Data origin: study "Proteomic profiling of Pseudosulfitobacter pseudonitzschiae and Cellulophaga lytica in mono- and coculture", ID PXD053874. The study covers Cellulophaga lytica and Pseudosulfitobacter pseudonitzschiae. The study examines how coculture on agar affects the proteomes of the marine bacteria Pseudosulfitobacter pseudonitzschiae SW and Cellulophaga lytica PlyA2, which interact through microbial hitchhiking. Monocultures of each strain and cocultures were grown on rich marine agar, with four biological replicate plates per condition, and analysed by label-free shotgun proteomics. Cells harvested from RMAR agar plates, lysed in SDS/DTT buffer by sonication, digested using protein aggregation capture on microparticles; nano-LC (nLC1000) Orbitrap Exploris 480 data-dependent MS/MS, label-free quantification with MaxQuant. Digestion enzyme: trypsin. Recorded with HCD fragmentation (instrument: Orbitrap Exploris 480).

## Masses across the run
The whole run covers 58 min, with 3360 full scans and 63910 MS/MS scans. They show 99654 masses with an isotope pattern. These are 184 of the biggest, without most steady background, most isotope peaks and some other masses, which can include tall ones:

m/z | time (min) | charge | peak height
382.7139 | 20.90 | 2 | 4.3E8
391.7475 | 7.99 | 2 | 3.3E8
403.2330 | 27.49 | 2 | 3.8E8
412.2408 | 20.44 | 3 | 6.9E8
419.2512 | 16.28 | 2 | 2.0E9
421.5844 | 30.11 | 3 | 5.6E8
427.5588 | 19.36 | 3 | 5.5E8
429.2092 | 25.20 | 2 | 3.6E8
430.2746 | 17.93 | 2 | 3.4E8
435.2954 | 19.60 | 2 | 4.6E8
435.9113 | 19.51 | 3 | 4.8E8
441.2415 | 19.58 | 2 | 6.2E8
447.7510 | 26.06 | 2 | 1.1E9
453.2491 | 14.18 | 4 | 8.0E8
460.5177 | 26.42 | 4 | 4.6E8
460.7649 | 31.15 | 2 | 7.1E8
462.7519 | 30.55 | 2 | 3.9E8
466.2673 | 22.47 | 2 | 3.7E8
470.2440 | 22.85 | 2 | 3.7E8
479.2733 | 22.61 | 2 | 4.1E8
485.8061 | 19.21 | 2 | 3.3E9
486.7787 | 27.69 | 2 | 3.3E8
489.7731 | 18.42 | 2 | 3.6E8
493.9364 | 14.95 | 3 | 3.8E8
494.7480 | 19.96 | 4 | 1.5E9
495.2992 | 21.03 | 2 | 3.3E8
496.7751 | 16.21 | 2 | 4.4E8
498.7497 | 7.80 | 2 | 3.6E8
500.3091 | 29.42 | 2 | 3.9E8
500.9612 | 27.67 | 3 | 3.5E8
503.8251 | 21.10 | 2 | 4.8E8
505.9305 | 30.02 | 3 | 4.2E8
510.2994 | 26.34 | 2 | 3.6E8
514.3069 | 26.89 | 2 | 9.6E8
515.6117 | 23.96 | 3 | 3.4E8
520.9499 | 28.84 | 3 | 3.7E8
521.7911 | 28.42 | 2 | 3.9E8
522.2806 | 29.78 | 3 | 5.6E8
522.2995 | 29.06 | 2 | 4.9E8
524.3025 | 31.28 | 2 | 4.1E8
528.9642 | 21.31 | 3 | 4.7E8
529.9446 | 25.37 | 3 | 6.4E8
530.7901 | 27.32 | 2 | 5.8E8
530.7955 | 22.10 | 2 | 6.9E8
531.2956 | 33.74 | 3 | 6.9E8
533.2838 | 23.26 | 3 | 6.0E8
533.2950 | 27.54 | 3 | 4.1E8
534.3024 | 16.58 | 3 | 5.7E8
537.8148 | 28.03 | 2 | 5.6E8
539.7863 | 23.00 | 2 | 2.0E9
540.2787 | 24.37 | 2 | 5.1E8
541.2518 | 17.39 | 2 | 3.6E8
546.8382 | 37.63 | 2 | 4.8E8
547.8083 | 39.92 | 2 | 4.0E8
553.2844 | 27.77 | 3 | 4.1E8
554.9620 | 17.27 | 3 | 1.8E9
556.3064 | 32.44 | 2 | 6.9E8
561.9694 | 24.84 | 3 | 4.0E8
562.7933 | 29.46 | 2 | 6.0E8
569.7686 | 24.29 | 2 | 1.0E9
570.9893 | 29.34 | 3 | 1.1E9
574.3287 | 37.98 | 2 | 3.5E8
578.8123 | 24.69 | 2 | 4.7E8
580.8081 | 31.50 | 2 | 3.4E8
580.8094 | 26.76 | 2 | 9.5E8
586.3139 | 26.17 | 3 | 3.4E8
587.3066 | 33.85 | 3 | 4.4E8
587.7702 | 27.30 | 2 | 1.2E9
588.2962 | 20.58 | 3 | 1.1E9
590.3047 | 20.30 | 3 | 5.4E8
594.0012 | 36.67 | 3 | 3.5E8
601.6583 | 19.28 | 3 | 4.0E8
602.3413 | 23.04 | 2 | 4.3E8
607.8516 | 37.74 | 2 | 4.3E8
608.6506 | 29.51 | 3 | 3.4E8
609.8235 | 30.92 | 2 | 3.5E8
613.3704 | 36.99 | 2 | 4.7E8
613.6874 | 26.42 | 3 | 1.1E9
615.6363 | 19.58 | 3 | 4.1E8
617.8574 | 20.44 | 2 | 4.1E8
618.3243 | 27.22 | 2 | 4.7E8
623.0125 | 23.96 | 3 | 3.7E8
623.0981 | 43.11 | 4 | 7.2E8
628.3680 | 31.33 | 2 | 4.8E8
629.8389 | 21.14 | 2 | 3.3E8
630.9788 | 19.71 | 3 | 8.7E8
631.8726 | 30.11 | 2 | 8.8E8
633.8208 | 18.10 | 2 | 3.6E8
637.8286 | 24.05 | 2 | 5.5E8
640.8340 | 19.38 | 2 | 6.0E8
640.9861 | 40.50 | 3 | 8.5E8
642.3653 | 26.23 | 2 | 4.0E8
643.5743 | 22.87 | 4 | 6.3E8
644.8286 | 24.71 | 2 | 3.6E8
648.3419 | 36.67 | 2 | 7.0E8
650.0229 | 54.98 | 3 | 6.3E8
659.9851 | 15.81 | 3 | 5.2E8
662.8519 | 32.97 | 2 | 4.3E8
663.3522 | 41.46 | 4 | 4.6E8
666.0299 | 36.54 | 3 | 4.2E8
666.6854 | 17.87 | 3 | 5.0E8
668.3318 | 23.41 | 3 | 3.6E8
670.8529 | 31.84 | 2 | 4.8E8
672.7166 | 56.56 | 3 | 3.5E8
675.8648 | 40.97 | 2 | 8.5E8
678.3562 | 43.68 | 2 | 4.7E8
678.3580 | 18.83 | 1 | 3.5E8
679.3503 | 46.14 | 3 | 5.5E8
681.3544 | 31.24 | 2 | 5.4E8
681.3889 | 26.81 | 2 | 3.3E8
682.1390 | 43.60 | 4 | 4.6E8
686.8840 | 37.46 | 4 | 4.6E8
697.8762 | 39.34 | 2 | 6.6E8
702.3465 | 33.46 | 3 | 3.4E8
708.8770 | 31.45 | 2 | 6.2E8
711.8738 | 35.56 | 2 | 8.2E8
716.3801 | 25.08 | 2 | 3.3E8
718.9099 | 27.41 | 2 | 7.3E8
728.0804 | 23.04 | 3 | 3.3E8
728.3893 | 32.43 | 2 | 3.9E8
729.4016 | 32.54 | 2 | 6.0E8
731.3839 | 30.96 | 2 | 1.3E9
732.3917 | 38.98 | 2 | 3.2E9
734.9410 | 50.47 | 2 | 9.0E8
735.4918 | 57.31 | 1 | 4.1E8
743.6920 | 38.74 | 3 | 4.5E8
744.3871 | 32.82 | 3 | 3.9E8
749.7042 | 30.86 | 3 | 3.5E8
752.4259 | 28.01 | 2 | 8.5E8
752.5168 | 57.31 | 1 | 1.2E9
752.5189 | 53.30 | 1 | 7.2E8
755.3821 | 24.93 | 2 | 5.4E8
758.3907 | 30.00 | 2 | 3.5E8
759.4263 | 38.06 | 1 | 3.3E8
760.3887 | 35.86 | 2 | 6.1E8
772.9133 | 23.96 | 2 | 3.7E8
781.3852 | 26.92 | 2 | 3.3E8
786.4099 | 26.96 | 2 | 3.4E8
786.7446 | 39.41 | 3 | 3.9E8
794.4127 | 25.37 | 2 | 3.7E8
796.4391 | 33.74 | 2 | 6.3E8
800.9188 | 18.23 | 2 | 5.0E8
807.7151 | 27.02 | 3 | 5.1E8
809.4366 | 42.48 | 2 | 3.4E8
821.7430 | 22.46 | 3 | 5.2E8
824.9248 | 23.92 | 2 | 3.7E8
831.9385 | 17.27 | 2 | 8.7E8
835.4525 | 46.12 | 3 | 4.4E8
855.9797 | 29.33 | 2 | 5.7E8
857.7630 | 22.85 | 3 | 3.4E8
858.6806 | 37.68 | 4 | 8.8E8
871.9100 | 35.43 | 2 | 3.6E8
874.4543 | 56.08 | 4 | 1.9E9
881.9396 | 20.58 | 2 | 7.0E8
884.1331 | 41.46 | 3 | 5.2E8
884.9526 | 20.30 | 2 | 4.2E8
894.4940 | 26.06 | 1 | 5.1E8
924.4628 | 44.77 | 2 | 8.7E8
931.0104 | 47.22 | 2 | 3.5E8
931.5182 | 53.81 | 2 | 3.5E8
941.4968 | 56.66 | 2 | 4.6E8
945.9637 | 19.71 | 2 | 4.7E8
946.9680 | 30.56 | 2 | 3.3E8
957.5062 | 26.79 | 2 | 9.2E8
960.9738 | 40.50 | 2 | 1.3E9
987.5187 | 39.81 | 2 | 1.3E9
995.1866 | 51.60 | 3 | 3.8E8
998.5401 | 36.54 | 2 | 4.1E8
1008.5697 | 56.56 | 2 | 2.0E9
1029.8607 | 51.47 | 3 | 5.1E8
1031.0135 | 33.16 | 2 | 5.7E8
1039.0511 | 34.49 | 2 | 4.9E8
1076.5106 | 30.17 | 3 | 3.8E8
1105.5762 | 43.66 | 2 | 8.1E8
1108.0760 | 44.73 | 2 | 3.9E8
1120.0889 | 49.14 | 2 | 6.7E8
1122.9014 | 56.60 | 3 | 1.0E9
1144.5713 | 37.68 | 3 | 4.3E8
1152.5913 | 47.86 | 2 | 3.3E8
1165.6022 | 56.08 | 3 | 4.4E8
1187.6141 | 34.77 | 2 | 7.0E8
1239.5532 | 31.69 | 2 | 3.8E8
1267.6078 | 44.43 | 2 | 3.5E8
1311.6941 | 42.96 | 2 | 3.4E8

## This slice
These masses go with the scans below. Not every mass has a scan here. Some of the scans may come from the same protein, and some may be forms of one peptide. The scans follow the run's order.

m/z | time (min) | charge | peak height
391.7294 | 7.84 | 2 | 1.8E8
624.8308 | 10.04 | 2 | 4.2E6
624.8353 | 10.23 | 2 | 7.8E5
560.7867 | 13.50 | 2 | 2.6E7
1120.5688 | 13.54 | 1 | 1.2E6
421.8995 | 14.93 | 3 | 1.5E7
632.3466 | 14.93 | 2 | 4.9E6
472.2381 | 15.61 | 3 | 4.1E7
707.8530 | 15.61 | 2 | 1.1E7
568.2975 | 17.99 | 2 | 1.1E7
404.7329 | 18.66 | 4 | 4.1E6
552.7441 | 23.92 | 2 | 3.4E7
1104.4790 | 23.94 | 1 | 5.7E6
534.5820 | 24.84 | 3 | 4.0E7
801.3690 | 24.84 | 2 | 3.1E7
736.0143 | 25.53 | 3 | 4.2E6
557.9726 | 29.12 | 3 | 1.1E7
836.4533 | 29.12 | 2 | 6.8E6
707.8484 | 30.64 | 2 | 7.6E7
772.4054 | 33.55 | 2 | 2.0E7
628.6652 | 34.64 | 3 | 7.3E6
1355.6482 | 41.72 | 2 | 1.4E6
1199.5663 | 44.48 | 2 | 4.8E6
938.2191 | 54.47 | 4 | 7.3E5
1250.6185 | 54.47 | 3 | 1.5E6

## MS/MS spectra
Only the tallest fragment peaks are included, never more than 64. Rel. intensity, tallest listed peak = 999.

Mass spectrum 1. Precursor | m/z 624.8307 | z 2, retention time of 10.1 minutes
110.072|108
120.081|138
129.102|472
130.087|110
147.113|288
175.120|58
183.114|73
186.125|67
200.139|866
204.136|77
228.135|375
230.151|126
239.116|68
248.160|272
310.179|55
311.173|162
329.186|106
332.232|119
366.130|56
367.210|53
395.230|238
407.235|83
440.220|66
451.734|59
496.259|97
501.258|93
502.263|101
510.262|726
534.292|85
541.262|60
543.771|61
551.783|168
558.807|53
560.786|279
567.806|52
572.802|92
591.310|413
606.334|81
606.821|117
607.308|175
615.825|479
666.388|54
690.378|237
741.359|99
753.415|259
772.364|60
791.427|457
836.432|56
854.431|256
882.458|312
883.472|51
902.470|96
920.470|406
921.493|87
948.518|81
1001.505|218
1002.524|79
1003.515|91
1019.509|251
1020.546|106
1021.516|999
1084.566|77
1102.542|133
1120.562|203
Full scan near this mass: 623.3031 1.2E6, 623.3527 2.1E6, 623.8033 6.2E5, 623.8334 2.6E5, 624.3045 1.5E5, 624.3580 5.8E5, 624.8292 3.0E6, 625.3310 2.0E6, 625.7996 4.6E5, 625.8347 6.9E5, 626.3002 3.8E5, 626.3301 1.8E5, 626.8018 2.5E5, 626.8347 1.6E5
Peptide call: KTHESSAIFTK
Match confidence: probable
Other candidates: none found
Interpreted peaks:
- y9++, 510.262
- parent-H2O++, 615.825
- y1-H2O+, 129.102
- y8+, 882.458
- y1+, 147.113
- y10++, 560.786
- y2+, 248.160
- y7+, 753.415
- b8+, 854.431
- y9+, 1019.509
- y3+, 395.230
- b9+, 1001.505
- y10+, 1120.562
- b10++, 551.783
- imm. F, 120.081
- b10+, 1102.542
- b2+, 230.151
- y1-NH3+, 130.087
- imm. H, 110.072
- b7+, 741.359
- b4+, 496.259
- b9++, 501.258
- int. TH, 239.116
- b8-H2O+, 836.432
- y6+, 666.388
- b3+, 367.210
Apparently also in the isolation window: NLTETVGSDKGK [z=2] - y2+ 204.136, b2+ 228.135, y3+ 332.232, y5+ 534.292, y6+ 591.310, y7+ 690.378, y8+ 791.427, y9+ 920.470, y10+ 1021.516

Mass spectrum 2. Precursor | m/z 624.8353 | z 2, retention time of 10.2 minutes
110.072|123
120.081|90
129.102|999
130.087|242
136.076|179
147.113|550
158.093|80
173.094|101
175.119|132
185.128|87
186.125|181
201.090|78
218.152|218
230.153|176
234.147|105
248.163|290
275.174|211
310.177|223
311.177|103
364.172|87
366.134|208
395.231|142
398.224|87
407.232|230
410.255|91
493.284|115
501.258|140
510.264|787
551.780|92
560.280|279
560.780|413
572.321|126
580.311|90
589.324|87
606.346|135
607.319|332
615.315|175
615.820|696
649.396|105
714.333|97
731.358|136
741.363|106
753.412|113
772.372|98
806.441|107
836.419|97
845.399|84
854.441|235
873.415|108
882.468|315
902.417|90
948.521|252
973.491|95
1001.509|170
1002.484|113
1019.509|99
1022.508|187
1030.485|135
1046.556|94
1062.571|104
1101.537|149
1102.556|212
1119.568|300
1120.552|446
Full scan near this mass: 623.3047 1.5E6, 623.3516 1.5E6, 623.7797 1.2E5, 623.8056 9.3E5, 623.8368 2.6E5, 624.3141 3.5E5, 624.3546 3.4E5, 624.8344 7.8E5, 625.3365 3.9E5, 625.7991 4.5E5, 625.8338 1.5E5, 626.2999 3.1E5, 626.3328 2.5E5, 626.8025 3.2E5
Same precursor as scan 1 and at about the same time. The peaks in common include that scan's y2+, y3+, y7+, y8+, y9+, y9++, y10+ and y10++.
Peptide call: KTHESSAIFTK
Match confidence: confident
Other candidates: none found
Interpreted peaks:
- y1-H2O+, 129.102
- y9++, 510.264
- parent-H2O++, 615.820
- y1+, 147.113
- y10+, 1120.552
- y10++, 560.780
- y8+, 882.468
- y2+, 248.163
- y1-NH3+, 130.087
- b8+, 854.441
- b10+, 1102.556
- b2+, 230.153
- b9+, 1001.509
- y3+, 395.231
- b9++, 501.258
- imm. H, 110.072
- y7+, 753.412
- y9-NH3+, 1002.484
- b7+, 741.363
- y9+, 1019.509
- b8-H2O+, 836.419
- b10++, 551.780
- imm. F, 120.081
- int. AI, 185.128

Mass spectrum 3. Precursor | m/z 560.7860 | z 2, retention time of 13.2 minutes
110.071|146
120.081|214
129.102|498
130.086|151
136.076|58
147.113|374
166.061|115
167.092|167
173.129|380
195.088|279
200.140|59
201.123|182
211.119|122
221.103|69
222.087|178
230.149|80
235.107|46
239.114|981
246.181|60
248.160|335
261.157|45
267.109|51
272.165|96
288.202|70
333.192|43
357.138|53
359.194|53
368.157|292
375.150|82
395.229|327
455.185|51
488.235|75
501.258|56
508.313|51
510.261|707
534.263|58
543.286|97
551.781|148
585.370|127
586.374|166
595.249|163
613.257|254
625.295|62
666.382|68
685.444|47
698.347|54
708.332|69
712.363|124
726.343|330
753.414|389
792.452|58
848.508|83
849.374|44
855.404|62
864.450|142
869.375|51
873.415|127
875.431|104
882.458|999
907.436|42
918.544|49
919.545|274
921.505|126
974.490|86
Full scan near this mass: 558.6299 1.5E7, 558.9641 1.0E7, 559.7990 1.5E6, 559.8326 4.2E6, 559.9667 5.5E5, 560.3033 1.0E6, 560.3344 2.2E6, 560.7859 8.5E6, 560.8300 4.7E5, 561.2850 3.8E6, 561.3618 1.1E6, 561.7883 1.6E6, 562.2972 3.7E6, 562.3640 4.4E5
Against scan 1, the neutral mass is about 128.09 Da lighter. Shared peaks include that scan's y1+, y2+, y3+, y6+, y7+, y8+ and y9++. Shifted by that mass: scan 1's b3+ to 239.114 (b2+ here), b7+ to 613.257 (b6+ here), b8+ to 726.343 (b7+ here), b9+ to 873.415 (b8+ here).
Peptide call: THESSAIFTK
Match confidence: confident
Other candidates: none found
Interpreted peaks:
- y8+, 882.458
- b2+, 239.114
- y9++, 510.261
- y1-H2O+, 129.102
- y7+, 753.414
- y1+, 147.113
- y2+, 248.160
- b7+, 726.343
- y3+, 395.229
- b3+, 368.157
- b6+, 613.257
- imm. F, 120.081
- b6-H2O+, 595.249
- y1-NH3+, 130.086
- parent-H2O++, 551.781
- imm. H, 110.071
- y8-H2O+, 864.450
- b8+, 873.415
- a2+, 211.119
- int. ESSA, 375.150
- y2-H2O+, 230.149
- b7-H2O+, 708.332
- b2-H2O+, 221.103
- y6+, 666.382
- b8-H2O+, 855.404
- y9-H2O++, 501.258
- a7+, 698.347
- int. SSAI, 359.194
- b4+, 455.185
- int. HE, 267.109
- y4+, 508.313

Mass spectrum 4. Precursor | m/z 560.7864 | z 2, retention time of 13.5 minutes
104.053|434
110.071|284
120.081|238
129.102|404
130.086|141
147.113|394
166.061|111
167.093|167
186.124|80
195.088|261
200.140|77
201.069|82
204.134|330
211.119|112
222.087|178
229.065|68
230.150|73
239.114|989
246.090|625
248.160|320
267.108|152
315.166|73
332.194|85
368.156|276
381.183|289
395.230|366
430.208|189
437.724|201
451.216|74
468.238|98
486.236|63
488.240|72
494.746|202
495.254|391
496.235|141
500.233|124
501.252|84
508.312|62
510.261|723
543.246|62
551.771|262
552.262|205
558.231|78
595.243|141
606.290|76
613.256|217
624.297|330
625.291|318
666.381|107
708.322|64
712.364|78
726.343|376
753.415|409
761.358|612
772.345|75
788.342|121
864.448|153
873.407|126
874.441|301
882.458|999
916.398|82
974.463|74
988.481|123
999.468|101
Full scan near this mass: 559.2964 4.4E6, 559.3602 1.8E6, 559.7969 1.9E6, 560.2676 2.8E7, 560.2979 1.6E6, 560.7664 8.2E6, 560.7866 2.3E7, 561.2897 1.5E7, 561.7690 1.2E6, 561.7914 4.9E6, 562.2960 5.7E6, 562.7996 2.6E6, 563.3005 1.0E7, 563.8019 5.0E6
Same precursor as scan 3 and at about the same time. The peaks in common include that scan's y1+, y2+, y3+, y4+, y6+, y7+, y8+ and y9++.
Peptide call: THESSAIFTK
Match confidence: confident
Other candidates: none found
Interpreted peaks:
- y8+, 882.458
- b2+, 239.114
- y9++, 510.261
- y7+, 753.415
- y1-H2O+, 129.102
- y1+, 147.113
- b7+, 726.343
- y3+, 395.230
- y2+, 248.160
- imm. H, 110.071
- b3+, 368.156
- imm. F, 120.081
- b6+, 613.256
- y8-H2O+, 864.448
- int. HE, 267.108
- y1-NH3+, 130.086
- b6-H2O+, 595.243
- b8+, 873.407
- a2+, 211.119
- y6+, 666.381
- y9-H2O++, 501.252
- b9+, 974.463
- y2-H2O+, 230.150
- y4+, 508.312
Apparently also in the isolation window: MNLHEYQGK [z=2] - y2+ 204.134, b2+ 246.090, y3+ 332.194, y4+ 495.254, b4+ 496.235, y5+ 624.297, y6+ 761.358, b6+ 788.342, y7+ 874.441, b7+ 916.398, y8+ 988.481

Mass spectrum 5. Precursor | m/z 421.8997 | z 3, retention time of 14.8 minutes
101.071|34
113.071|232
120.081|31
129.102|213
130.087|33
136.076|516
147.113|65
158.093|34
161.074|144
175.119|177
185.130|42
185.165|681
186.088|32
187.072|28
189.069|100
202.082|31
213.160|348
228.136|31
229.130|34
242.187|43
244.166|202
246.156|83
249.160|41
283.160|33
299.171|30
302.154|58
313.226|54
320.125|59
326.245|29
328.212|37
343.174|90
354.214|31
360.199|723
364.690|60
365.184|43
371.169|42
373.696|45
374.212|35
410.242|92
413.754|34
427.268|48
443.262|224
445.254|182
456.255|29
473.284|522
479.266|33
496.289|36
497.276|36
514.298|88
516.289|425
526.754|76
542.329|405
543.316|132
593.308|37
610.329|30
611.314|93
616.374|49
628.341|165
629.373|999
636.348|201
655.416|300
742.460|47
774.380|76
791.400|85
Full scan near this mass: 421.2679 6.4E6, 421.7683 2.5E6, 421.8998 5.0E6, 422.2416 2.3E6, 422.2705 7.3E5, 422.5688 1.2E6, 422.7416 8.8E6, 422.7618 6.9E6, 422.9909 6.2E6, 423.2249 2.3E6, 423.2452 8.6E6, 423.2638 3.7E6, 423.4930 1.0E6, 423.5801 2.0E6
Peptide call: KLANSNYLNAR
Match confidence: confident
Other candidates: none found
Interpreted peaks:
- y3+, 360.199
- y4+, 473.284
- imm. Y, 136.076
- y5+, 636.348
- y1+, 175.119
- b6+, 628.341
- b6-NH3+, 611.314
- b4-NH3+, 410.242
- y3-NH3+, 343.174
- b5+, 514.298
- b7+, 791.400
- y2+, 246.156
- b7-NH3+, 774.380
- b3+, 313.226
- b4+, 427.268
- b2+, 242.187
- b5-NH3+, 497.276
- b5-H2O+, 496.289
- y2-NH3+, 229.130
- y1-NH3+, 158.093
- int. LAN, 299.171
- b6-H2O+, 610.329
- y4-NH3+, 456.255
Apparently also in the isolation window: VILAAQAR [z=2] - b2+ 213.160, b3+ 326.245, y3+ 374.212, y4+ 445.254, y5+ 516.289, y6+ 629.373, y7+ 742.460

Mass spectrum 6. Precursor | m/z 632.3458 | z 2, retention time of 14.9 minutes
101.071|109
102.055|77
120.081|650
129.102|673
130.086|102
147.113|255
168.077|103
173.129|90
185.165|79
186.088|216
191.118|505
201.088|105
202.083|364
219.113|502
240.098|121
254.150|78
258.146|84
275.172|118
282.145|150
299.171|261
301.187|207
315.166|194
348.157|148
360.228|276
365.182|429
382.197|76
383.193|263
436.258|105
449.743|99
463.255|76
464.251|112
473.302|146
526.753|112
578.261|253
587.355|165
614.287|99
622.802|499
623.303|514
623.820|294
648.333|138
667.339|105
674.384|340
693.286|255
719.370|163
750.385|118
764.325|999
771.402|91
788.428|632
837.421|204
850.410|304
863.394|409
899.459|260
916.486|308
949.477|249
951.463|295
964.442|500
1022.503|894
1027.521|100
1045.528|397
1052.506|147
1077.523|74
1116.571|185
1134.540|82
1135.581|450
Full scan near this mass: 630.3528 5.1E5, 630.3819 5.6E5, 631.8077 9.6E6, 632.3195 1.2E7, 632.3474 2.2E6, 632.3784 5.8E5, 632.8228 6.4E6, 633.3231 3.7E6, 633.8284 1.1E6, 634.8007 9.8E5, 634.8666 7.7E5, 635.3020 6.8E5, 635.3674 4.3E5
Peptide call: KLANSNYLNAR
Match confidence: probable
Other candidates: none found
Interpreted peaks:
- y9+, 1022.503
- y10+, 1135.581
- y8+, 951.463
- parent-NH3++, 623.820
- y7+, 837.421
- y6+, 750.385
Apparently also in the isolation window: SNIVMAGQTGTGK [z=2] - y1+ 147.113, b2+ 202.083, b3+ 315.166, y7+ 648.333, y8+ 719.370, y9+ 850.410, y10+ 949.477

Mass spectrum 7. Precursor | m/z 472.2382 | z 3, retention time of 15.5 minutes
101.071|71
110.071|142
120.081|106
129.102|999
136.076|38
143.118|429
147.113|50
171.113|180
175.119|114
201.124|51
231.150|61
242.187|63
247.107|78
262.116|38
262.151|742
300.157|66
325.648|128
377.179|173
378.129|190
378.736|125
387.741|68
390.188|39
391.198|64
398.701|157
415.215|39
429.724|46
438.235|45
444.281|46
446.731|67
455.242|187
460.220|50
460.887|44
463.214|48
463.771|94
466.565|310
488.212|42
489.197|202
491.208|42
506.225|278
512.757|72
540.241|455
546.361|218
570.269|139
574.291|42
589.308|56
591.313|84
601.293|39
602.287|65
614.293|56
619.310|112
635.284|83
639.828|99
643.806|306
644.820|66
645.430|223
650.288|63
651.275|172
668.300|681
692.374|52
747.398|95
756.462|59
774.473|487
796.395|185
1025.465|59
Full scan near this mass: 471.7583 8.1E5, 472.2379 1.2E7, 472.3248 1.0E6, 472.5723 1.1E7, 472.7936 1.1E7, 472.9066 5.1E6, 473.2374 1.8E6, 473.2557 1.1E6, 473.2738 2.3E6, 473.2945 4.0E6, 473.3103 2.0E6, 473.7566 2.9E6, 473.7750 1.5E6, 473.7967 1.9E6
Peptide call: KFDDIKQYDSR
Match confidence: confident
Other candidates: none found
Interpreted peaks:
- y2+, 262.151
- y5+, 668.300
- y4+, 540.241
- parent-NH3+++, 466.565
- y10++, 643.806
- b4+, 506.225
- b4-NH3+, 489.197
- int. FDD, 378.129
- y7++, 455.242
- y6+, 796.395
- y3+, 377.179
- y5-NH3+, 651.275
- y6++, 398.701
- y9++, 570.269
- y5-H2O++, 325.648
- y1+, 175.119
- b5+, 619.310
- imm. F, 120.081
- b6+, 747.398
- a5+, 591.313
- y8++, 512.757
- imm. Q, 101.071
- y7-NH3++, 446.731
- b5-NH3+, 602.287
- b3+, 391.198
- y5-H2O+, 650.288
- int. IK, 242.187
- b7-NH3++, 429.724
- b7++, 438.235
- b4-H2O+, 488.212
- b5-H2O+, 601.293
- y6-NH3++, 390.188
- imm. Y, 136.076

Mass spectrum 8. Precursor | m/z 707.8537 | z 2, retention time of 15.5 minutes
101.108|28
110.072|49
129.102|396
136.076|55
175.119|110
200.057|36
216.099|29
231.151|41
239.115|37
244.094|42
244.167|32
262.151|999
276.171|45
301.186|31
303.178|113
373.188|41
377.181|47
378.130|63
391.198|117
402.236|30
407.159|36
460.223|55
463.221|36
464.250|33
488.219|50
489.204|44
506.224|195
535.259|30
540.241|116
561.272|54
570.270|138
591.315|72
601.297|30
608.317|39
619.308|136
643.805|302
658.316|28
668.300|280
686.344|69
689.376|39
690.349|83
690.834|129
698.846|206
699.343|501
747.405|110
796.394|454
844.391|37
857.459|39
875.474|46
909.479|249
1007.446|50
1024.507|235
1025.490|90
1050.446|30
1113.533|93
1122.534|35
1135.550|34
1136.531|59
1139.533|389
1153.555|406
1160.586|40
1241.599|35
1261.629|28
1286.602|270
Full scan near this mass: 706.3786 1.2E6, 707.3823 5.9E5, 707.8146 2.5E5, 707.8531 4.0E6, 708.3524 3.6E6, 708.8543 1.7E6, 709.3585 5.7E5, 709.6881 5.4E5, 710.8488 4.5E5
The same neutral mass as scan 7, in a different charge state and at about the same time. Recurring here: that scan's y1+, y2+, y3+, y4+, y5+, y6+, y9++ and y10++.
Peptide call: KFDDIKQYDSR
Match confidence: confident
Other candidates: none found
Interpreted peaks:
- y2+, 262.151
- parent-NH3++, 699.343
- y6+, 796.394
- b9+, 1153.555
- y9+, 1139.533
- y10++, 643.805
- y5+, 668.300
- y10+, 1286.602
- y7+, 909.479
- y8+, 1024.507
- parent-H2O++, 698.846
- b4+, 506.224
- y9++, 570.270
- b5+, 619.308
- b3+, 391.198
- y4+, 540.241
- b6+, 747.405
- y1+, 175.119
- a5+, 591.315
- int. FDD, 378.130
- b9-NH3+, 1136.531
- imm. Y, 136.076
- b4-H2O+, 488.219
- y3+, 377.181
- b2+, 276.171
- b3-H2O+, 373.188
- b7-H2O+, 857.459
- int. QYD, 407.159
- b9-H2O+, 1135.550
- b5-H2O+, 601.297
- a1+, 101.108

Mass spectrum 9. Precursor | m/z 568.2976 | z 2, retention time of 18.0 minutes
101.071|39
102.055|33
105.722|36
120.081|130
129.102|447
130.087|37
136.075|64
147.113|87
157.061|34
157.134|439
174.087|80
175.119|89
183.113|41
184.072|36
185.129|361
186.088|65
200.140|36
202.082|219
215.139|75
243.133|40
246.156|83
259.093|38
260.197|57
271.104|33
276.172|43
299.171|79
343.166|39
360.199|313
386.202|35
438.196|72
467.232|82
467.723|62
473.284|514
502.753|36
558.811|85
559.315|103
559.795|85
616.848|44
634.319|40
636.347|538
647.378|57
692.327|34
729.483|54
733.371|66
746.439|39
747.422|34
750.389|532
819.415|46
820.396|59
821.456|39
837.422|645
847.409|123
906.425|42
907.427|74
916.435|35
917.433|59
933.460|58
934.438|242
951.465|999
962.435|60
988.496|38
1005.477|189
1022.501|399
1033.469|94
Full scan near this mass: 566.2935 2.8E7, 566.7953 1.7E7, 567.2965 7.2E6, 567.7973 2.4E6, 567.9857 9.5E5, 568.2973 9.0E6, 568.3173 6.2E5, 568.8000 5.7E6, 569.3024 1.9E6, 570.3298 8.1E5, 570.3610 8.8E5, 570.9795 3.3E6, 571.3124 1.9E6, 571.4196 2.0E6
Against scan 6, this peptide measures about 128.10 Da lighter. The peaks in common include scan 6's y6+, y7+, y8+ and y9+.
Peptide call: LANSNYLNAR
Match confidence: confident
Other candidates: none found
Interpreted peaks:
- y8+, 951.465
- y7+, 837.422
- y5+, 636.347
- y6+, 750.389
- y4+, 473.284
- a2+, 157.134
- y9+, 1022.501
- b2+, 185.129
- y3+, 360.199
- y8-NH3+, 934.438
- int. NS, 202.082
- y9-NH3+, 1005.477
- y1+, 175.119
- y2+, 246.156
- y8-H2O++, 467.232
- int. NS-CO, 174.087
- b3+, 299.171
- int. AN, 186.088
- imm. Y, 136.075
- y8-NH3++, 467.723
- y7-NH3+, 820.396
- y8-H2O+, 933.460
- y7-H2O+, 819.415
- y9-H2O++, 502.753
- int. NS-H2O, 184.072
- b4+, 386.202

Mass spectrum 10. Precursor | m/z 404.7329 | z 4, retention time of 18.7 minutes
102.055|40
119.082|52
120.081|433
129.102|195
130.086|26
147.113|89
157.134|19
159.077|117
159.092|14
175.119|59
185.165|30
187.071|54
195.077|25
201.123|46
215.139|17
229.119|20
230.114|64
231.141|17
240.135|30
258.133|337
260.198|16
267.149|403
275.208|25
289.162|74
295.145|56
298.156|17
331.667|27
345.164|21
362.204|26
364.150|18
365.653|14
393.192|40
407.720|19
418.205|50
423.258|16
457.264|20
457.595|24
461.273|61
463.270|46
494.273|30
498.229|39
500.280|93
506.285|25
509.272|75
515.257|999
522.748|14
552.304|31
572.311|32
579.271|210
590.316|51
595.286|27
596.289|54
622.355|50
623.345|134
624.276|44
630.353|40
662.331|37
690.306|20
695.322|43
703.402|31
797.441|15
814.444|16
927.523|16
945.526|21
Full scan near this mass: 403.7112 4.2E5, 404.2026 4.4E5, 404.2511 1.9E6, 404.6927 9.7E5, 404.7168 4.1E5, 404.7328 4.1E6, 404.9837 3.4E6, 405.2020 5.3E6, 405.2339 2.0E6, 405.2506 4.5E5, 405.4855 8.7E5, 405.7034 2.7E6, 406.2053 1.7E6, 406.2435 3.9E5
Peptide call: EKVKTIDVDAEQIK
Match confidence: unlikely
Other candidates: LMQAAERIRSDVVK - unlikely
The evidence is split between these peptides.
Interpreted peaks for the leading candidate:
- y1-H2O+, 129.102
- y4-NH3+, 500.280
- y1+, 147.113
- y11++, 630.353
- a1+, 102.055
- b2-H2O+, 240.135
- y1-NH3+, 130.086
- b8++, 457.264
- y2+, 260.198
- b7-NH3+, 797.441

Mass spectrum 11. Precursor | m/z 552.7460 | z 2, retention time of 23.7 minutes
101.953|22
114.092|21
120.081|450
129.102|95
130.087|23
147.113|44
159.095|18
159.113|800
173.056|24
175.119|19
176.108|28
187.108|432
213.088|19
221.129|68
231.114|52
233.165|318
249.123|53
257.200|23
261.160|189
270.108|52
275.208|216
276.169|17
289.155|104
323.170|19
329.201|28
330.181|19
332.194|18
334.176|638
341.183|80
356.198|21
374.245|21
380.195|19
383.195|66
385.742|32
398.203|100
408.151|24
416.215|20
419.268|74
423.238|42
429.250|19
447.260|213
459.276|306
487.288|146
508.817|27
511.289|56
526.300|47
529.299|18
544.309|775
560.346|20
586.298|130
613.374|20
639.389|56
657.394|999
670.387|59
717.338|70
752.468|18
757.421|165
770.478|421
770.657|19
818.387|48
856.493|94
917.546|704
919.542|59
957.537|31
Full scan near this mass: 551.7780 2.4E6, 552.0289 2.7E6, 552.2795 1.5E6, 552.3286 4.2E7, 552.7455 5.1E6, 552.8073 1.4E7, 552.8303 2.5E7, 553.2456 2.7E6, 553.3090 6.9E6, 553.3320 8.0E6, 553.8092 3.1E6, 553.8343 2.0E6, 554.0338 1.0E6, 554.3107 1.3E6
Peptide call: DGNTMYFTR
Match confidence: probable
Other candidates: none found
Interpreted peaks:
- imm. F, 120.081
- y4+, 586.298
- y5+, 717.338
- y6+, 818.387
- y3+, 423.238
- b2+, 173.056
- y1+, 175.119
- y2+, 276.169
Apparently also in the isolation window: SVFIIGPDKK [z=2] - y1+ 147.113, b2+ 187.108, y2+ 275.208, b3+ 334.176, b4+ 447.260, y4+ 487.288, y5+ 544.309, b5+ 560.346, y6+ 657.394, y7+ 770.478, y8+ 917.546, b9+ 957.537

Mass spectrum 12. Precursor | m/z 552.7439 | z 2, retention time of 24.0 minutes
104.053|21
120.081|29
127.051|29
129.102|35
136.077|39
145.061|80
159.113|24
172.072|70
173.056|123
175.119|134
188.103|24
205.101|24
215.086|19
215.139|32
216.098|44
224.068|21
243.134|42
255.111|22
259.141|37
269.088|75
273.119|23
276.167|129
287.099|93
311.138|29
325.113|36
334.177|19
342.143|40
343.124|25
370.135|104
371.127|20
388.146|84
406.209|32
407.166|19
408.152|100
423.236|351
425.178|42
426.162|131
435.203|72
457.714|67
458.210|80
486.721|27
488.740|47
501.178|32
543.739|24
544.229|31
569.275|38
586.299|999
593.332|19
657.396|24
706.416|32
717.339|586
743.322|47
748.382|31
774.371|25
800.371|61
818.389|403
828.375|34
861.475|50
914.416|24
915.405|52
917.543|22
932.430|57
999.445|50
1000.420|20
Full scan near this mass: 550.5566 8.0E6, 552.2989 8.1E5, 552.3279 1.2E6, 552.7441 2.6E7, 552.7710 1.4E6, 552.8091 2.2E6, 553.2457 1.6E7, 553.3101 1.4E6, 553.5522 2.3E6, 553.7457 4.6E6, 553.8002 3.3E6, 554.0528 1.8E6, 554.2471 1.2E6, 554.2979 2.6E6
Same precursor as scan 11 and at about the same time. The peaks in common include scan 11's b2+, y1+, y2+, y3+, y4+, y5+ and y6+.
Peptide call: DGNTMYFTR
Match confidence: confident
Other candidates: none found
Interpreted peaks:
- y4+, 586.299
- y5+, 717.339
- y6+, 818.389
- y3+, 423.236
- y1+, 175.119
- y2+, 276.167
- b2+, 173.056
- b4-H2O+, 370.135
- b3+, 287.099
- b4+, 388.146
- a2+, 145.061
- y7-NH3++, 458.210
- b3-H2O+, 269.088
- int. GN, 172.072
- y7-H2O++, 457.714
- y6-H2O+, 800.371
- y7+, 932.430
- y7-NH3+, 915.405
- int. NT, 216.098
- imm. Y, 136.077
- y4-NH3+, 569.275
- y2-NH3+, 259.141
- y3-NH3+, 406.209
- b5-H2O+, 501.178
- parent-NH3++, 544.229
- int. YF, 311.138
- imm. F, 120.081
- y8-NH3++, 486.721
- int. NT-CO, 188.103
- y7-H2O+, 914.416
- parent-H2O++, 543.739
- int. GNT, 273.119
- int. GNT-H2O, 255.111
- imm. M, 104.053

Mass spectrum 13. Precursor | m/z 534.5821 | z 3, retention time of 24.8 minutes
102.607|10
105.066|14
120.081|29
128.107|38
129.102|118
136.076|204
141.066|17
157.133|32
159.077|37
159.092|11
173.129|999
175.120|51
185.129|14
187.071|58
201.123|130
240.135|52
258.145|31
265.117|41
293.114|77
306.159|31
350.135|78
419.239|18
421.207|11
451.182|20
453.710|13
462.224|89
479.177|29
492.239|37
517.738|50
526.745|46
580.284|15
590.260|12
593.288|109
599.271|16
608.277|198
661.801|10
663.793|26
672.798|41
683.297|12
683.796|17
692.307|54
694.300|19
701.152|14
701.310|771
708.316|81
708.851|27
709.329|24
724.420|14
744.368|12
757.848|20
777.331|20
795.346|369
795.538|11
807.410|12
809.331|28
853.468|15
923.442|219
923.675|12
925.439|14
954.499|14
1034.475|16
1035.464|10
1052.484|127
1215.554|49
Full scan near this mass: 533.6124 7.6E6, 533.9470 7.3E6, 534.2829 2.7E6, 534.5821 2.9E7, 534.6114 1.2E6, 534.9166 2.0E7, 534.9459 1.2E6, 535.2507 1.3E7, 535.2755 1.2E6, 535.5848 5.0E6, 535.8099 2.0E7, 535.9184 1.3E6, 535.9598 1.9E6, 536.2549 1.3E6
Peptide call: SIGEYEKSDTWMR
Match confidence: confident
Other candidates: none found
Interpreted peaks:
- a2+, 173.129
- y11++, 701.310
- y6+, 795.346
- y7+, 923.442
- imm. Y, 136.076
- y9++, 608.277
- b2+, 201.123
- y8+, 1052.484
- y4+, 593.288
- y7++, 462.224
- y5+, 708.316
- int. GEY, 350.135
- int. EY, 293.114
- int. GE, 187.071
- y11-H2O++, 692.307
- b3-H2O+, 240.135
- y1+, 175.120
- y8-H2O++, 517.738
- y9+, 1215.554
- y8++, 526.745
- y10++, 672.798
- int. EY-CO, 265.117
- int. GE-CO, 159.077
- y3+, 492.239
- b3+, 258.145
- y2+, 306.159
- int. GEYE, 479.177
- y10-H2O++, 663.793
- y6-H2O+, 777.331
- y12++, 757.848
- y9-H2O++, 599.271
- y8-H2O+, 1034.475
- y7-NH3++, 453.710
- imm. W, 159.092
- int. YEK, 421.207
- y8-NH3+, 1035.464

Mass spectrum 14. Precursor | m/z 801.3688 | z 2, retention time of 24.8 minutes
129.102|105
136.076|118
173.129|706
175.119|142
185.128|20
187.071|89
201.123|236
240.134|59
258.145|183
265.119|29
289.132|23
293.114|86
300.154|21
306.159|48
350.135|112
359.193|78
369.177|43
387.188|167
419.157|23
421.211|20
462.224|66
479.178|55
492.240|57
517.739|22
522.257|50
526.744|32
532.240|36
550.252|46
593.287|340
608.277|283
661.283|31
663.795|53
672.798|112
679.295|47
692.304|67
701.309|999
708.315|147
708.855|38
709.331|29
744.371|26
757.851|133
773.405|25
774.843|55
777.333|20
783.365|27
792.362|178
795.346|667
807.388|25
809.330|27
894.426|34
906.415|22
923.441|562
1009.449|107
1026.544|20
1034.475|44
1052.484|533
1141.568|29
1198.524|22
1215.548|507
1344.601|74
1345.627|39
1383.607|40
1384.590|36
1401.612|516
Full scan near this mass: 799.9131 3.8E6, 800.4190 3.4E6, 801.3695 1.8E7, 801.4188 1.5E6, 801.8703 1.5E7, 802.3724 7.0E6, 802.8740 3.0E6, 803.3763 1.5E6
The same neutral mass as scan 13, in a different charge state and at about the same time. The peaks in common include scan 13's y7++, y8+, y8++, y9+, y9++, y10++, y11++ and y12++.
Peptide call: SIGEYEKSDTWMR
Match confidence: confident
Other candidates: none found
Interpreted peaks:
- y11++, 701.309
- a2+, 173.129
- y6+, 795.346
- y7+, 923.441
- y8+, 1052.484
- y11+, 1401.612
- y9+, 1215.548
- y4+, 593.287
- y9++, 608.277
- b2+, 201.123
- b3+, 258.145
- parent-H2O++, 792.362
- b4+, 387.188
- y5+, 708.315
- y1+, 175.119
- y12++, 757.851
- imm. Y, 136.076
- int. GEY, 350.135
- y10++, 672.798
- b9+, 1009.449
- int. GE, 187.071
- int. EY, 293.114
- a4+, 359.193
- y10+, 1344.601
- y11-H2O++, 692.304
- y7++, 462.224
- b3-H2O+, 240.134
- y3+, 492.240
- int. GEYE, 479.178
- y10-H2O++, 663.795
- a5+, 522.257
- y2+, 306.159
- b6+, 679.295
- b5+, 550.252
- y8-H2O+, 1034.475
- b4-H2O+, 369.177
- y11-H2O+, 1383.607
- y11-NH3+, 1384.590
- b5-H2O+, 532.240
- b8+, 894.426
- y8++, 526.744
- b6-H2O+, 661.283
- int. EY-CO, 265.119
- b7+, 807.388
- y2-NH3+, 289.132
- y8-H2O++, 517.739
- y9-NH3+, 1198.524
- y7-NH3+, 906.415
- int. IGE, 300.154
- y6-H2O+, 777.333
- int. YEK, 421.211

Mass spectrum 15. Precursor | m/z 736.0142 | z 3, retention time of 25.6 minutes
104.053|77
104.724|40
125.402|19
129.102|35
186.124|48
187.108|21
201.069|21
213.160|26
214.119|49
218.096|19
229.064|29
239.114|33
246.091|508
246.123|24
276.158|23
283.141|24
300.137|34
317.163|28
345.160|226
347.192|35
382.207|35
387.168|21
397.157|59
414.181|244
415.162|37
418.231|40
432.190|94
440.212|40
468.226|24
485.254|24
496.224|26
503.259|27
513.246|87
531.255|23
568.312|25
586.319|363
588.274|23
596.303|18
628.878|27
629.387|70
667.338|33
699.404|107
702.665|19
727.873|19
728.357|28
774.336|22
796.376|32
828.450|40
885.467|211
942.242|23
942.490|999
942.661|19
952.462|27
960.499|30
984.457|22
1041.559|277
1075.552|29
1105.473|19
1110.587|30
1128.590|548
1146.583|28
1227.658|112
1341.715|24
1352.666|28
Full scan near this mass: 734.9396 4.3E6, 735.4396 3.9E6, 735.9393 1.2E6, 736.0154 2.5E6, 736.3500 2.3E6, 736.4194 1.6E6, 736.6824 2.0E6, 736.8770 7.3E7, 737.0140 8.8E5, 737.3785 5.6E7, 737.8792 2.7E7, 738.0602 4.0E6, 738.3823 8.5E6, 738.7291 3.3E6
Peptide call: THESSAIFTKDGNTMYFTR
Match confidence: unlikely
Other candidates: none found
Interpreted peaks:
- imm. M, 104.053
- b2+, 239.114
- y17++, 984.457

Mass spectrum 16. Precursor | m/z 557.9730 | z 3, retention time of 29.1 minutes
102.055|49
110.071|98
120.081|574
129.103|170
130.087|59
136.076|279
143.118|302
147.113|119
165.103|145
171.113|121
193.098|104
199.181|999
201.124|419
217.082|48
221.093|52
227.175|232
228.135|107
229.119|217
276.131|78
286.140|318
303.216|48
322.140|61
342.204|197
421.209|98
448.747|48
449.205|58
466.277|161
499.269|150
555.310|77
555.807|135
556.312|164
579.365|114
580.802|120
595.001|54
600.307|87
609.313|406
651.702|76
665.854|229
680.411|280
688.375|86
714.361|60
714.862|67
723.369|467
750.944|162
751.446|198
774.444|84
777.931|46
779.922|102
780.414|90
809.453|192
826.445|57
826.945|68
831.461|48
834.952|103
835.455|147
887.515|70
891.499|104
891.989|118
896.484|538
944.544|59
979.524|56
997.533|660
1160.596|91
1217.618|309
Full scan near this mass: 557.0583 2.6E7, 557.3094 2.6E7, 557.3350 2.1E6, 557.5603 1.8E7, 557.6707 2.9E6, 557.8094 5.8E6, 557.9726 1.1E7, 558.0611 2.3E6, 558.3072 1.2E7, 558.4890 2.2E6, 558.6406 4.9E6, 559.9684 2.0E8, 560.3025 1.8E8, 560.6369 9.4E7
Peptide call: LIDLGYTSETIYRK
Match confidence: confident
Other candidates: none found
Interpreted peaks:
- a2+, 199.181
- y8+, 997.533
- y7+, 896.484
- y12++, 723.369
- int. ID-CO, 201.124
- y10++, 609.313
- int. DLG, 286.140
- y10+, 1217.618
- int. LG-CO, 143.118
- y5+, 680.411
- imm. Y, 136.076
- b2+, 227.175
- y11++, 665.854
- int. ID, 229.119
- b3+, 342.204
- y6+, 809.453
- y1-H2O+, 129.103
- y3+, 466.277
- y8++, 499.269
- int. LG, 171.113
- y9++, 580.802
- y1+, 147.113
- y4+, 579.365
- int. GY-CO, 193.098
- y9+, 1160.596
- y10-H2O++, 600.307
- y12-NH3++, 714.862
- int. GYT, 322.140
- y12-H2O++, 714.361
- y1-NH3+, 130.087
- int. DLGY, 449.205
- y8-H2O+, 979.524
- int. GY, 221.093
- imm. E, 102.055
- y7++, 448.747
- int. SE, 217.082
- y2+, 303.216

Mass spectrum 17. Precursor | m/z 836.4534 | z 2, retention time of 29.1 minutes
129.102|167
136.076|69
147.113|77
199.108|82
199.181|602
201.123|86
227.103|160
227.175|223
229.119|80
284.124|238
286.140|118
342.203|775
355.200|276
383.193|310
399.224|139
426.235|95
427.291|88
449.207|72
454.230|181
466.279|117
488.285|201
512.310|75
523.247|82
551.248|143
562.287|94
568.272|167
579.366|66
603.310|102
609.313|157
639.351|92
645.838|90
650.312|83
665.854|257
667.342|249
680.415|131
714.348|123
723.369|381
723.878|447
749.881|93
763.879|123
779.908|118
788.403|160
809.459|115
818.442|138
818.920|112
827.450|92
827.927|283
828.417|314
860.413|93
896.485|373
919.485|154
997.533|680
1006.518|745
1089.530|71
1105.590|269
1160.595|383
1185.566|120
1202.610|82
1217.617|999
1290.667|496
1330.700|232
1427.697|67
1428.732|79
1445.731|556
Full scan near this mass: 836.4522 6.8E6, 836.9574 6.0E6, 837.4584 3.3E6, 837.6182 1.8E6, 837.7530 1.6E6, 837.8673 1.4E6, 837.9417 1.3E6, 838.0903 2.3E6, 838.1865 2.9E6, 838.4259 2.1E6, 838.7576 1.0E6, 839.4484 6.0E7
Same neutral mass as scan 16, at another charge and at about the same time. Shared peaks include scan 16's y6+, y7+, y8+, y9+, y10+, y10++, y11++ and y12++.
Peptide call: LIDLGYTSETIYRK
Match confidence: confident
Other candidates: none found
Interpreted peaks:
- y10+, 1217.617
- b3+, 342.203
- y8+, 997.533
- a2+, 199.181
- y12+, 1445.731
- y9+, 1160.595
- y12++, 723.369
- y7+, 896.485
- y11++, 665.854
- y11+, 1330.700
- b2+, 227.175
- y1-H2O+, 129.102
- y10++, 609.313
- int. IDLG, 399.224
- y5+, 680.415
- int. DLG, 286.140
- y13++, 779.908
- y3+, 466.279
- y6+, 809.459
- parent-H2O++, 827.450
- int. ID-CO, 201.123
- int. ID, 229.119
- y1+, 147.113
- b5+, 512.310
- int. DLGY, 449.207
- imm. Y, 136.076
- y4+, 579.366

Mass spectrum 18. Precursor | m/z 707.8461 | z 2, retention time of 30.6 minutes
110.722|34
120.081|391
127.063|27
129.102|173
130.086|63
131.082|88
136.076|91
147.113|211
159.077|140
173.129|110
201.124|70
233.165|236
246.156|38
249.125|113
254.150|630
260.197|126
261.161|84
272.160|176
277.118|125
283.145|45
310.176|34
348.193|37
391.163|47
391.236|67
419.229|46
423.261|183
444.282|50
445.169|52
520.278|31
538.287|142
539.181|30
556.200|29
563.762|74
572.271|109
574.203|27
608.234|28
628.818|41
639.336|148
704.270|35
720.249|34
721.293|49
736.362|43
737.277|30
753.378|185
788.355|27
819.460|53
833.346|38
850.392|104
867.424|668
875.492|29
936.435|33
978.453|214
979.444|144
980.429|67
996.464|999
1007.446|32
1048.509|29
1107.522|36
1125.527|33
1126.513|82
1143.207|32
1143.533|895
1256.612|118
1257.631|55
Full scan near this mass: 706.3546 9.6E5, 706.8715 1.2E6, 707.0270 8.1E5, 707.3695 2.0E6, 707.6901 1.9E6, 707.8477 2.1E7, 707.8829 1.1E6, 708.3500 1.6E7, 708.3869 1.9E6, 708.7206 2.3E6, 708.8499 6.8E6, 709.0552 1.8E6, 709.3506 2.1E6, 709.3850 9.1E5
Peptide call: ASLFENNTDYLK
Match confidence: confident
Other candidates: none found
Interpreted peaks:
- y8+, 996.464
- y9+, 1143.533
- y7+, 867.424
- b3-H2O+, 254.150
- imm. F, 120.081
- int. LF-CO, 233.165
- y8-H2O+, 978.453
- y1+, 147.113
- y6+, 753.378
- y3+, 423.261
- b3+, 272.160
- y1-H2O+, 129.102
- y5+, 639.336
- y8-NH3+, 979.444
- y4+, 538.287
- b2+, 159.077
- y2+, 260.197
- int. FE, 277.118
- y10+, 1256.612
- int. FE-CO, 249.125
- int. SL-CO, 173.129
- y9++, 572.271
- y7-NH3+, 850.392
- imm. Y, 136.076
- a2+, 131.082
- int. LF, 261.161
- y9-NH3+, 1126.513
- y9-NH3++, 563.762
- int. SL, 201.124
- a4+, 391.236
- y1-NH3+, 130.086
- int. NNTD, 445.169
- int. FEN, 391.163
- b4+, 419.229
- y10++, 628.818
- int. SLF, 348.193
- y9-H2O+, 1125.527
- y4-H2O+, 520.278

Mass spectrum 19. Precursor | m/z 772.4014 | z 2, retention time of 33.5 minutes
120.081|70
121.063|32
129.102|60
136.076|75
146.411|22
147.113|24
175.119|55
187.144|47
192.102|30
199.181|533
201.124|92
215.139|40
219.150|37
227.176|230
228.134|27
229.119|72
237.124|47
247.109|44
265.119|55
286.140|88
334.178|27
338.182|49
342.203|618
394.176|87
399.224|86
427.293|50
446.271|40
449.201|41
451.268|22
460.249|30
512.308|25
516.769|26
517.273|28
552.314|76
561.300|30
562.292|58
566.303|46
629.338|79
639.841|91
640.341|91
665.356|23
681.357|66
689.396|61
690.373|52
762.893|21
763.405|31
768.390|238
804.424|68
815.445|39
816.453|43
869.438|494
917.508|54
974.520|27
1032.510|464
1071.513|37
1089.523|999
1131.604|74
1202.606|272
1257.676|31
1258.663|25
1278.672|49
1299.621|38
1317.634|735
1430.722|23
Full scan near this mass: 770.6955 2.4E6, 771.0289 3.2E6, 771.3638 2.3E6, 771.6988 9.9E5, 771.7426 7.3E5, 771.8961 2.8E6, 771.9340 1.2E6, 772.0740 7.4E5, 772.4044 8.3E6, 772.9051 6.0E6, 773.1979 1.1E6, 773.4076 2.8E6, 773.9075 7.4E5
Relative to scan 17, this peptide measures about 128.10 Da lighter. The peaks in common include scan 17's b2+, b3+ and b5+. Moved by the same mass: scan 17's y3+ to 338.182 (y2+ here), y4+ to 451.268 (y3+ here), y5+ to 552.314 (y4+ here), y6+ to 681.357 (y5+ here), y7+ to 768.390 (y6+ here).
Peptide call: LIDLGYTSETIYR
Match confidence: probable
Other candidates: none found
Interpreted peaks:
- y9+, 1089.523
- y11+, 1317.634
- b3+, 342.203
- a2+, 199.181
- y7+, 869.438
- y8+, 1032.510
- y10+, 1202.606
- y6+, 768.390
- b2+, 227.176
- int. ID-CO, 201.124
- int. DLG, 286.140
- int. IDLG, 399.224
- y4+, 552.314
- imm. Y, 136.076
- int. ID, 229.119
- y5+, 681.357
- int. YT, 265.119
- y1+, 175.119
- y2+, 338.182
- int. YT-CO, 237.124
- int. TI-CO, 187.144
- int. YT-H2O, 247.109
- int. DLGY, 449.201
- int. TI, 215.139
- y11-H2O+, 1299.621
- y9-H2O+, 1071.513
- parent-H2O++, 763.405
- int. LGY, 334.178
- b5+, 512.308
- y12+, 1430.722
- y3+, 451.268

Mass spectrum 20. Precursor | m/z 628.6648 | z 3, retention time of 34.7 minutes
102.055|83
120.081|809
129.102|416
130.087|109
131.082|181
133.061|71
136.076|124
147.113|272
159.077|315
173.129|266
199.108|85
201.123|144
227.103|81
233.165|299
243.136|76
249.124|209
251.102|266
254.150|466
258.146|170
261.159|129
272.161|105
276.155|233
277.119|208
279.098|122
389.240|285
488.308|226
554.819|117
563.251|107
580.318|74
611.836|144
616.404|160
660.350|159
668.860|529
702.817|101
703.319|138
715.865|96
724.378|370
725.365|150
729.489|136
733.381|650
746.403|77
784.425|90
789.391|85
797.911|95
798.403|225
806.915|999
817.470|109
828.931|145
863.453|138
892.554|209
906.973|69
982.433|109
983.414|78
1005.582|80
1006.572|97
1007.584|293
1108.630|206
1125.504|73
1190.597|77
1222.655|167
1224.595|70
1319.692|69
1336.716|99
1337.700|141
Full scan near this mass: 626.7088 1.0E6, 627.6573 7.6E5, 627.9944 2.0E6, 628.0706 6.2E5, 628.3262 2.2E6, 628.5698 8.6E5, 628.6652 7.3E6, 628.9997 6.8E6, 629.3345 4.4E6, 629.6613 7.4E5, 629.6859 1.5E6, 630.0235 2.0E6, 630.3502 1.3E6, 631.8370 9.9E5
Relative to scan 18, the neutral mass is about 469.29 Da heavier. Recurring here: scan 18's b2+, b3+ and y1+. Moved by the same mass: that scan's y2+ to 729.489 (y6+ here), y3+ to 892.554 (y7+ here), y4+ to 1007.584 (y8+ here), y5+ to 1108.630 (y9+ here), y7+ to 1336.716 (y11+ here).
Peptide call: ASLFENNTDYLKVIEK
Match confidence: confident
Other candidates: none found
Interpreted peaks:
- y13++, 806.915
- imm. F, 120.081
- y12++, 733.381
- y11++, 668.860
- b3-H2O+, 254.150
- y1-H2O+, 129.102
- y12-H2O++, 724.378
- b2+, 159.077
- int. LF-CO, 233.165
- y8+, 1007.584
- y3+, 389.240
- y1+, 147.113
- int. DY-CO, 251.102
- int. SL-CO, 173.129
- y2+, 276.155
- y4+, 488.308
- y13-NH3++, 798.403
- y7+, 892.554
- int. FE-CO, 249.124
- int. FE, 277.119
- y9+, 1108.630
- a2+, 131.082
- y2-H2O+, 258.146
- y5+, 616.404
- y11-NH3++, 660.350
- y10++, 611.836
- int. SL, 201.123
- y14++, 863.453
- y6+, 729.489
- int. LF, 261.159
- imm. Y, 136.076
- int. DY, 279.098
- y9++, 554.819
- y1-NH3+, 130.087
- b3+, 272.161
- y11+, 1336.716
- y13-H2O++, 797.911
- imm. E, 102.055
- int. IE, 243.136
- y15++, 906.973
- y11-NH3+, 1319.692

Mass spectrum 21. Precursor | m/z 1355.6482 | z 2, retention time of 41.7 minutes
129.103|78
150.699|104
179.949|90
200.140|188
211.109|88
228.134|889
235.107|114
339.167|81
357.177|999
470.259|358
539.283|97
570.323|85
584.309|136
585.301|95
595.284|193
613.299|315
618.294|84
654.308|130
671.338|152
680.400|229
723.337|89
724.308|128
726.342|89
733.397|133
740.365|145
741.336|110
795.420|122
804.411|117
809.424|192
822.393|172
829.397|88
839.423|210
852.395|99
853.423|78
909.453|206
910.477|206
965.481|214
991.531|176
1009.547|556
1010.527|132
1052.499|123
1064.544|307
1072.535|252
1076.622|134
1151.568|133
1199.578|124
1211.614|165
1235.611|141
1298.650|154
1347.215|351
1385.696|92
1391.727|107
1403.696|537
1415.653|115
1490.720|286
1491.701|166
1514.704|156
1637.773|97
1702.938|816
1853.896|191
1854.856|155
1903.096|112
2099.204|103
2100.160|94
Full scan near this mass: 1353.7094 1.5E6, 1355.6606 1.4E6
Peptide call: NLEINSSVSEFSPAYYNDKLVFSS
Match confidence: confident
Other candidates: none found
Interpreted peaks:
- b3+, 357.177
- b2+, 228.134
- y12+, 1403.696
- b4+, 470.259
- y13+, 1490.720
- y9+, 1072.535
- y6+, 680.400
- b8-H2O+, 839.423
- y8+, 909.453
- y16+, 1853.896
- a2+, 200.140
- y23++, 1298.650
- b6+, 671.338
- b7-H2O+, 740.365
- y10+, 1235.611
- b5+, 584.309
- b6-NH3+, 654.308
- y7+, 795.420
- int. FS, 235.107
- b7-NH3+, 741.336
- y14+, 1637.773
- y12-H2O+, 1385.696
- b2-NH3+, 211.109
- b3-H2O+, 339.167

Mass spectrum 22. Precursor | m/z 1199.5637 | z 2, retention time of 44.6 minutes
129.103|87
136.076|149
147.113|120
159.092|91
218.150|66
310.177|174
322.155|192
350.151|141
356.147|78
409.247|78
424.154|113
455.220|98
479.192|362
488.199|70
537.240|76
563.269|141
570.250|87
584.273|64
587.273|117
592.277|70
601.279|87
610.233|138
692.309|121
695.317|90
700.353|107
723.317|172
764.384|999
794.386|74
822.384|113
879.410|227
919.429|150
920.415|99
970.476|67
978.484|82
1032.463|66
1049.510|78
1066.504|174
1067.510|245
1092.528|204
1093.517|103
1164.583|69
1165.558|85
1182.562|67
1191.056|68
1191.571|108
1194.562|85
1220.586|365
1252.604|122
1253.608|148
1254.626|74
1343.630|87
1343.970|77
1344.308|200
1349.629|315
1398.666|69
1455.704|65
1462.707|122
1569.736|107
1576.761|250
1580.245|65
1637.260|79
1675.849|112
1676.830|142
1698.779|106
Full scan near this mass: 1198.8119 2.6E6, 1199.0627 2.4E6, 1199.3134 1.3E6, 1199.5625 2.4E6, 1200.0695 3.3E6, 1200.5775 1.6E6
Peptide call: WYEMLVNLEGANVDPEEVYK
Match confidence: probable
Other candidates: none found
Interpreted peaks:
- y6+, 764.384
- y11+, 1220.586
- b3+, 479.192
- y12+, 1349.629
- y14+, 1576.761
- y7+, 879.410
- y9+, 1092.528
- a2+, 322.155
- y2+, 310.177
- b5+, 723.317
- imm. Y, 136.076
- b2+, 350.151
- b4+, 610.233
- y13+, 1462.707
- y1+, 147.113
- b6+, 822.384
- int. YEM, 424.154
- imm. W, 159.092
- y1-H2O+, 129.103
- y8+, 978.484
- b8+, 1049.510
- int. PEE, 356.147
- y3+, 409.247
- int. YEML, 537.240
- parent-NH3++, 1191.056

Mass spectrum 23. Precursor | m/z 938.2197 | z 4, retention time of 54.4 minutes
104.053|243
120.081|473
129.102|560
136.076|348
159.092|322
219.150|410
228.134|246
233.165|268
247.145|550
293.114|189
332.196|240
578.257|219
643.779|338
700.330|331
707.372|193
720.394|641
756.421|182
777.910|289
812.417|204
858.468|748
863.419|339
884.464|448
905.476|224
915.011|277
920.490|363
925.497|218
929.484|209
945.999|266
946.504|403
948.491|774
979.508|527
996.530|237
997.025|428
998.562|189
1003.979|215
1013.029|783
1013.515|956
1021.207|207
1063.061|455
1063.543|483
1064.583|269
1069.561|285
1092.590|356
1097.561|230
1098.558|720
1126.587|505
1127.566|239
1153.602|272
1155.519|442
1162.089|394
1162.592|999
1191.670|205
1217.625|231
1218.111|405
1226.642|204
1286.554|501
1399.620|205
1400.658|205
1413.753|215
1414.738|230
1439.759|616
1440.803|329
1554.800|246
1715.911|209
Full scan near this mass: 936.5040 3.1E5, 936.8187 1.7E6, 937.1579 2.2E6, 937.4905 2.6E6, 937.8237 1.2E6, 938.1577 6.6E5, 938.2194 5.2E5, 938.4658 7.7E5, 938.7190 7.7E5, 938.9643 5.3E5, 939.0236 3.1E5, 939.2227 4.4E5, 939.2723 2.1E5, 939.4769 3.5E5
Peptide call: YENAAKWYEMLVNLEGANVDPEEVYKYALSLK
Match confidence: probable
Other candidates: none found
Interpreted peaks:
- y18++, 1013.029
- y17++, 948.491
- y12++, 720.394
- y12+, 1439.759
- y1-H2O+, 129.102
- y20++, 1126.587
- b10+, 1286.554
- y15++, 884.464
- b9+, 1155.519
- imm. Y, 136.076
- b7+, 863.419
- b10++, 643.779
- b11++, 700.330
- imm. W, 159.092
- y13++, 777.910
- y19++, 1069.561
- y13+, 1554.800
- imm. M, 104.053
- b9++, 578.257
- b11+, 1399.620
- b2+, 293.114

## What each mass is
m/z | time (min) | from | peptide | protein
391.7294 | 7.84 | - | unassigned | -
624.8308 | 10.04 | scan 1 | KTHESSAIFTK | OmpA/MotB domain protein (F0RFW2)
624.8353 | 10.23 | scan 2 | KTHESSAIFTK | OmpA/MotB domain protein (F0RFW2)
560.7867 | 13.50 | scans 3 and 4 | THESSAIFTK | OmpA/MotB domain protein (F0RFW2)
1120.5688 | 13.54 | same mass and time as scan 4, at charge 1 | THESSAIFTK | OmpA/MotB domain protein (F0RFW2)
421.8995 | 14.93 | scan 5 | KLANSNYLNAR | OmpA/MotB domain protein (F0RFW2)
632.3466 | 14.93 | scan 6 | KLANSNYLNAR | OmpA/MotB domain protein (F0RFW2)
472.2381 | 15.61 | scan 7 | KFDDIKQYDSR | OmpA/MotB domain protein (F0RFW2)
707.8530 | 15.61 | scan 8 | KFDDIKQYDSR | OmpA/MotB domain protein (F0RFW2)
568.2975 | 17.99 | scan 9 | LANSNYLNAR | OmpA/MotB domain protein (F0RFW2)
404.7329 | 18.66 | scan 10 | EKVKTIDVDAEQIK (only a guess) | -
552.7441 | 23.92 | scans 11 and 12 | DGNTMYFTR | OmpA/MotB domain protein (F0RFW2)
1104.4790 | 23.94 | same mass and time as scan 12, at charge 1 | DGNTMYFTR | OmpA/MotB domain protein (F0RFW2)
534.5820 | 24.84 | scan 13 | SIGEYEKSDTWMR | OmpA/MotB domain protein (F0RFW2)
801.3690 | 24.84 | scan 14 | SIGEYEKSDTWMR | OmpA/MotB domain protein (F0RFW2)
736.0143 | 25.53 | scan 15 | THESSAIFTKDGNTMYFTR (only a guess) | OmpA/MotB domain protein (F0RFW2), if the peptide is right
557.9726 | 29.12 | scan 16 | LIDLGYTSETIYRK | OmpA/MotB domain protein (F0RFW2)
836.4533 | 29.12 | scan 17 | LIDLGYTSETIYRK | OmpA/MotB domain protein (F0RFW2)
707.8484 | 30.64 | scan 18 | ASLFENNTDYLK | OmpA/MotB domain protein (F0RFW2)
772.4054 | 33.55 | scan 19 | LIDLGYTSETIYR | OmpA/MotB domain protein (F0RFW2)
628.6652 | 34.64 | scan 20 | ASLFENNTDYLKVIEK | OmpA/MotB domain protein (F0RFW2)
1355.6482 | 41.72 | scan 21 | NLEINSSVSEFSPAYYNDKLVFSS | OmpA/MotB domain protein (F0RFW2)
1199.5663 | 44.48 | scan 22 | WYEMLVNLEGANVDPEEVYK | OmpA/MotB domain protein (F0RFW2)
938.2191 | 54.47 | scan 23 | YENAAKWYEMLVNLEGANVDPEEVYKYALSLK | OmpA/MotB domain protein (F0RFW2)
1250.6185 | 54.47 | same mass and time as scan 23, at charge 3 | YENAAKWYEMLVNLEGANVDPEEVYKYALSLK | OmpA/MotB domain protein (F0RFW2)

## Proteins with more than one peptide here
- Scans 1, 2, 3, 4, 5, 6, 7, 8, 9, 11, 12, 13, 14, 16, 17, 18, 19, 20, 21, 22 and 23: 14 peptides of OmpA/MotB domain protein (Celly_0087, F0RFW2). These scans cover residues 46-141, 150-173 and 219-238 of its 647 residues. Scan 15 may belong here too.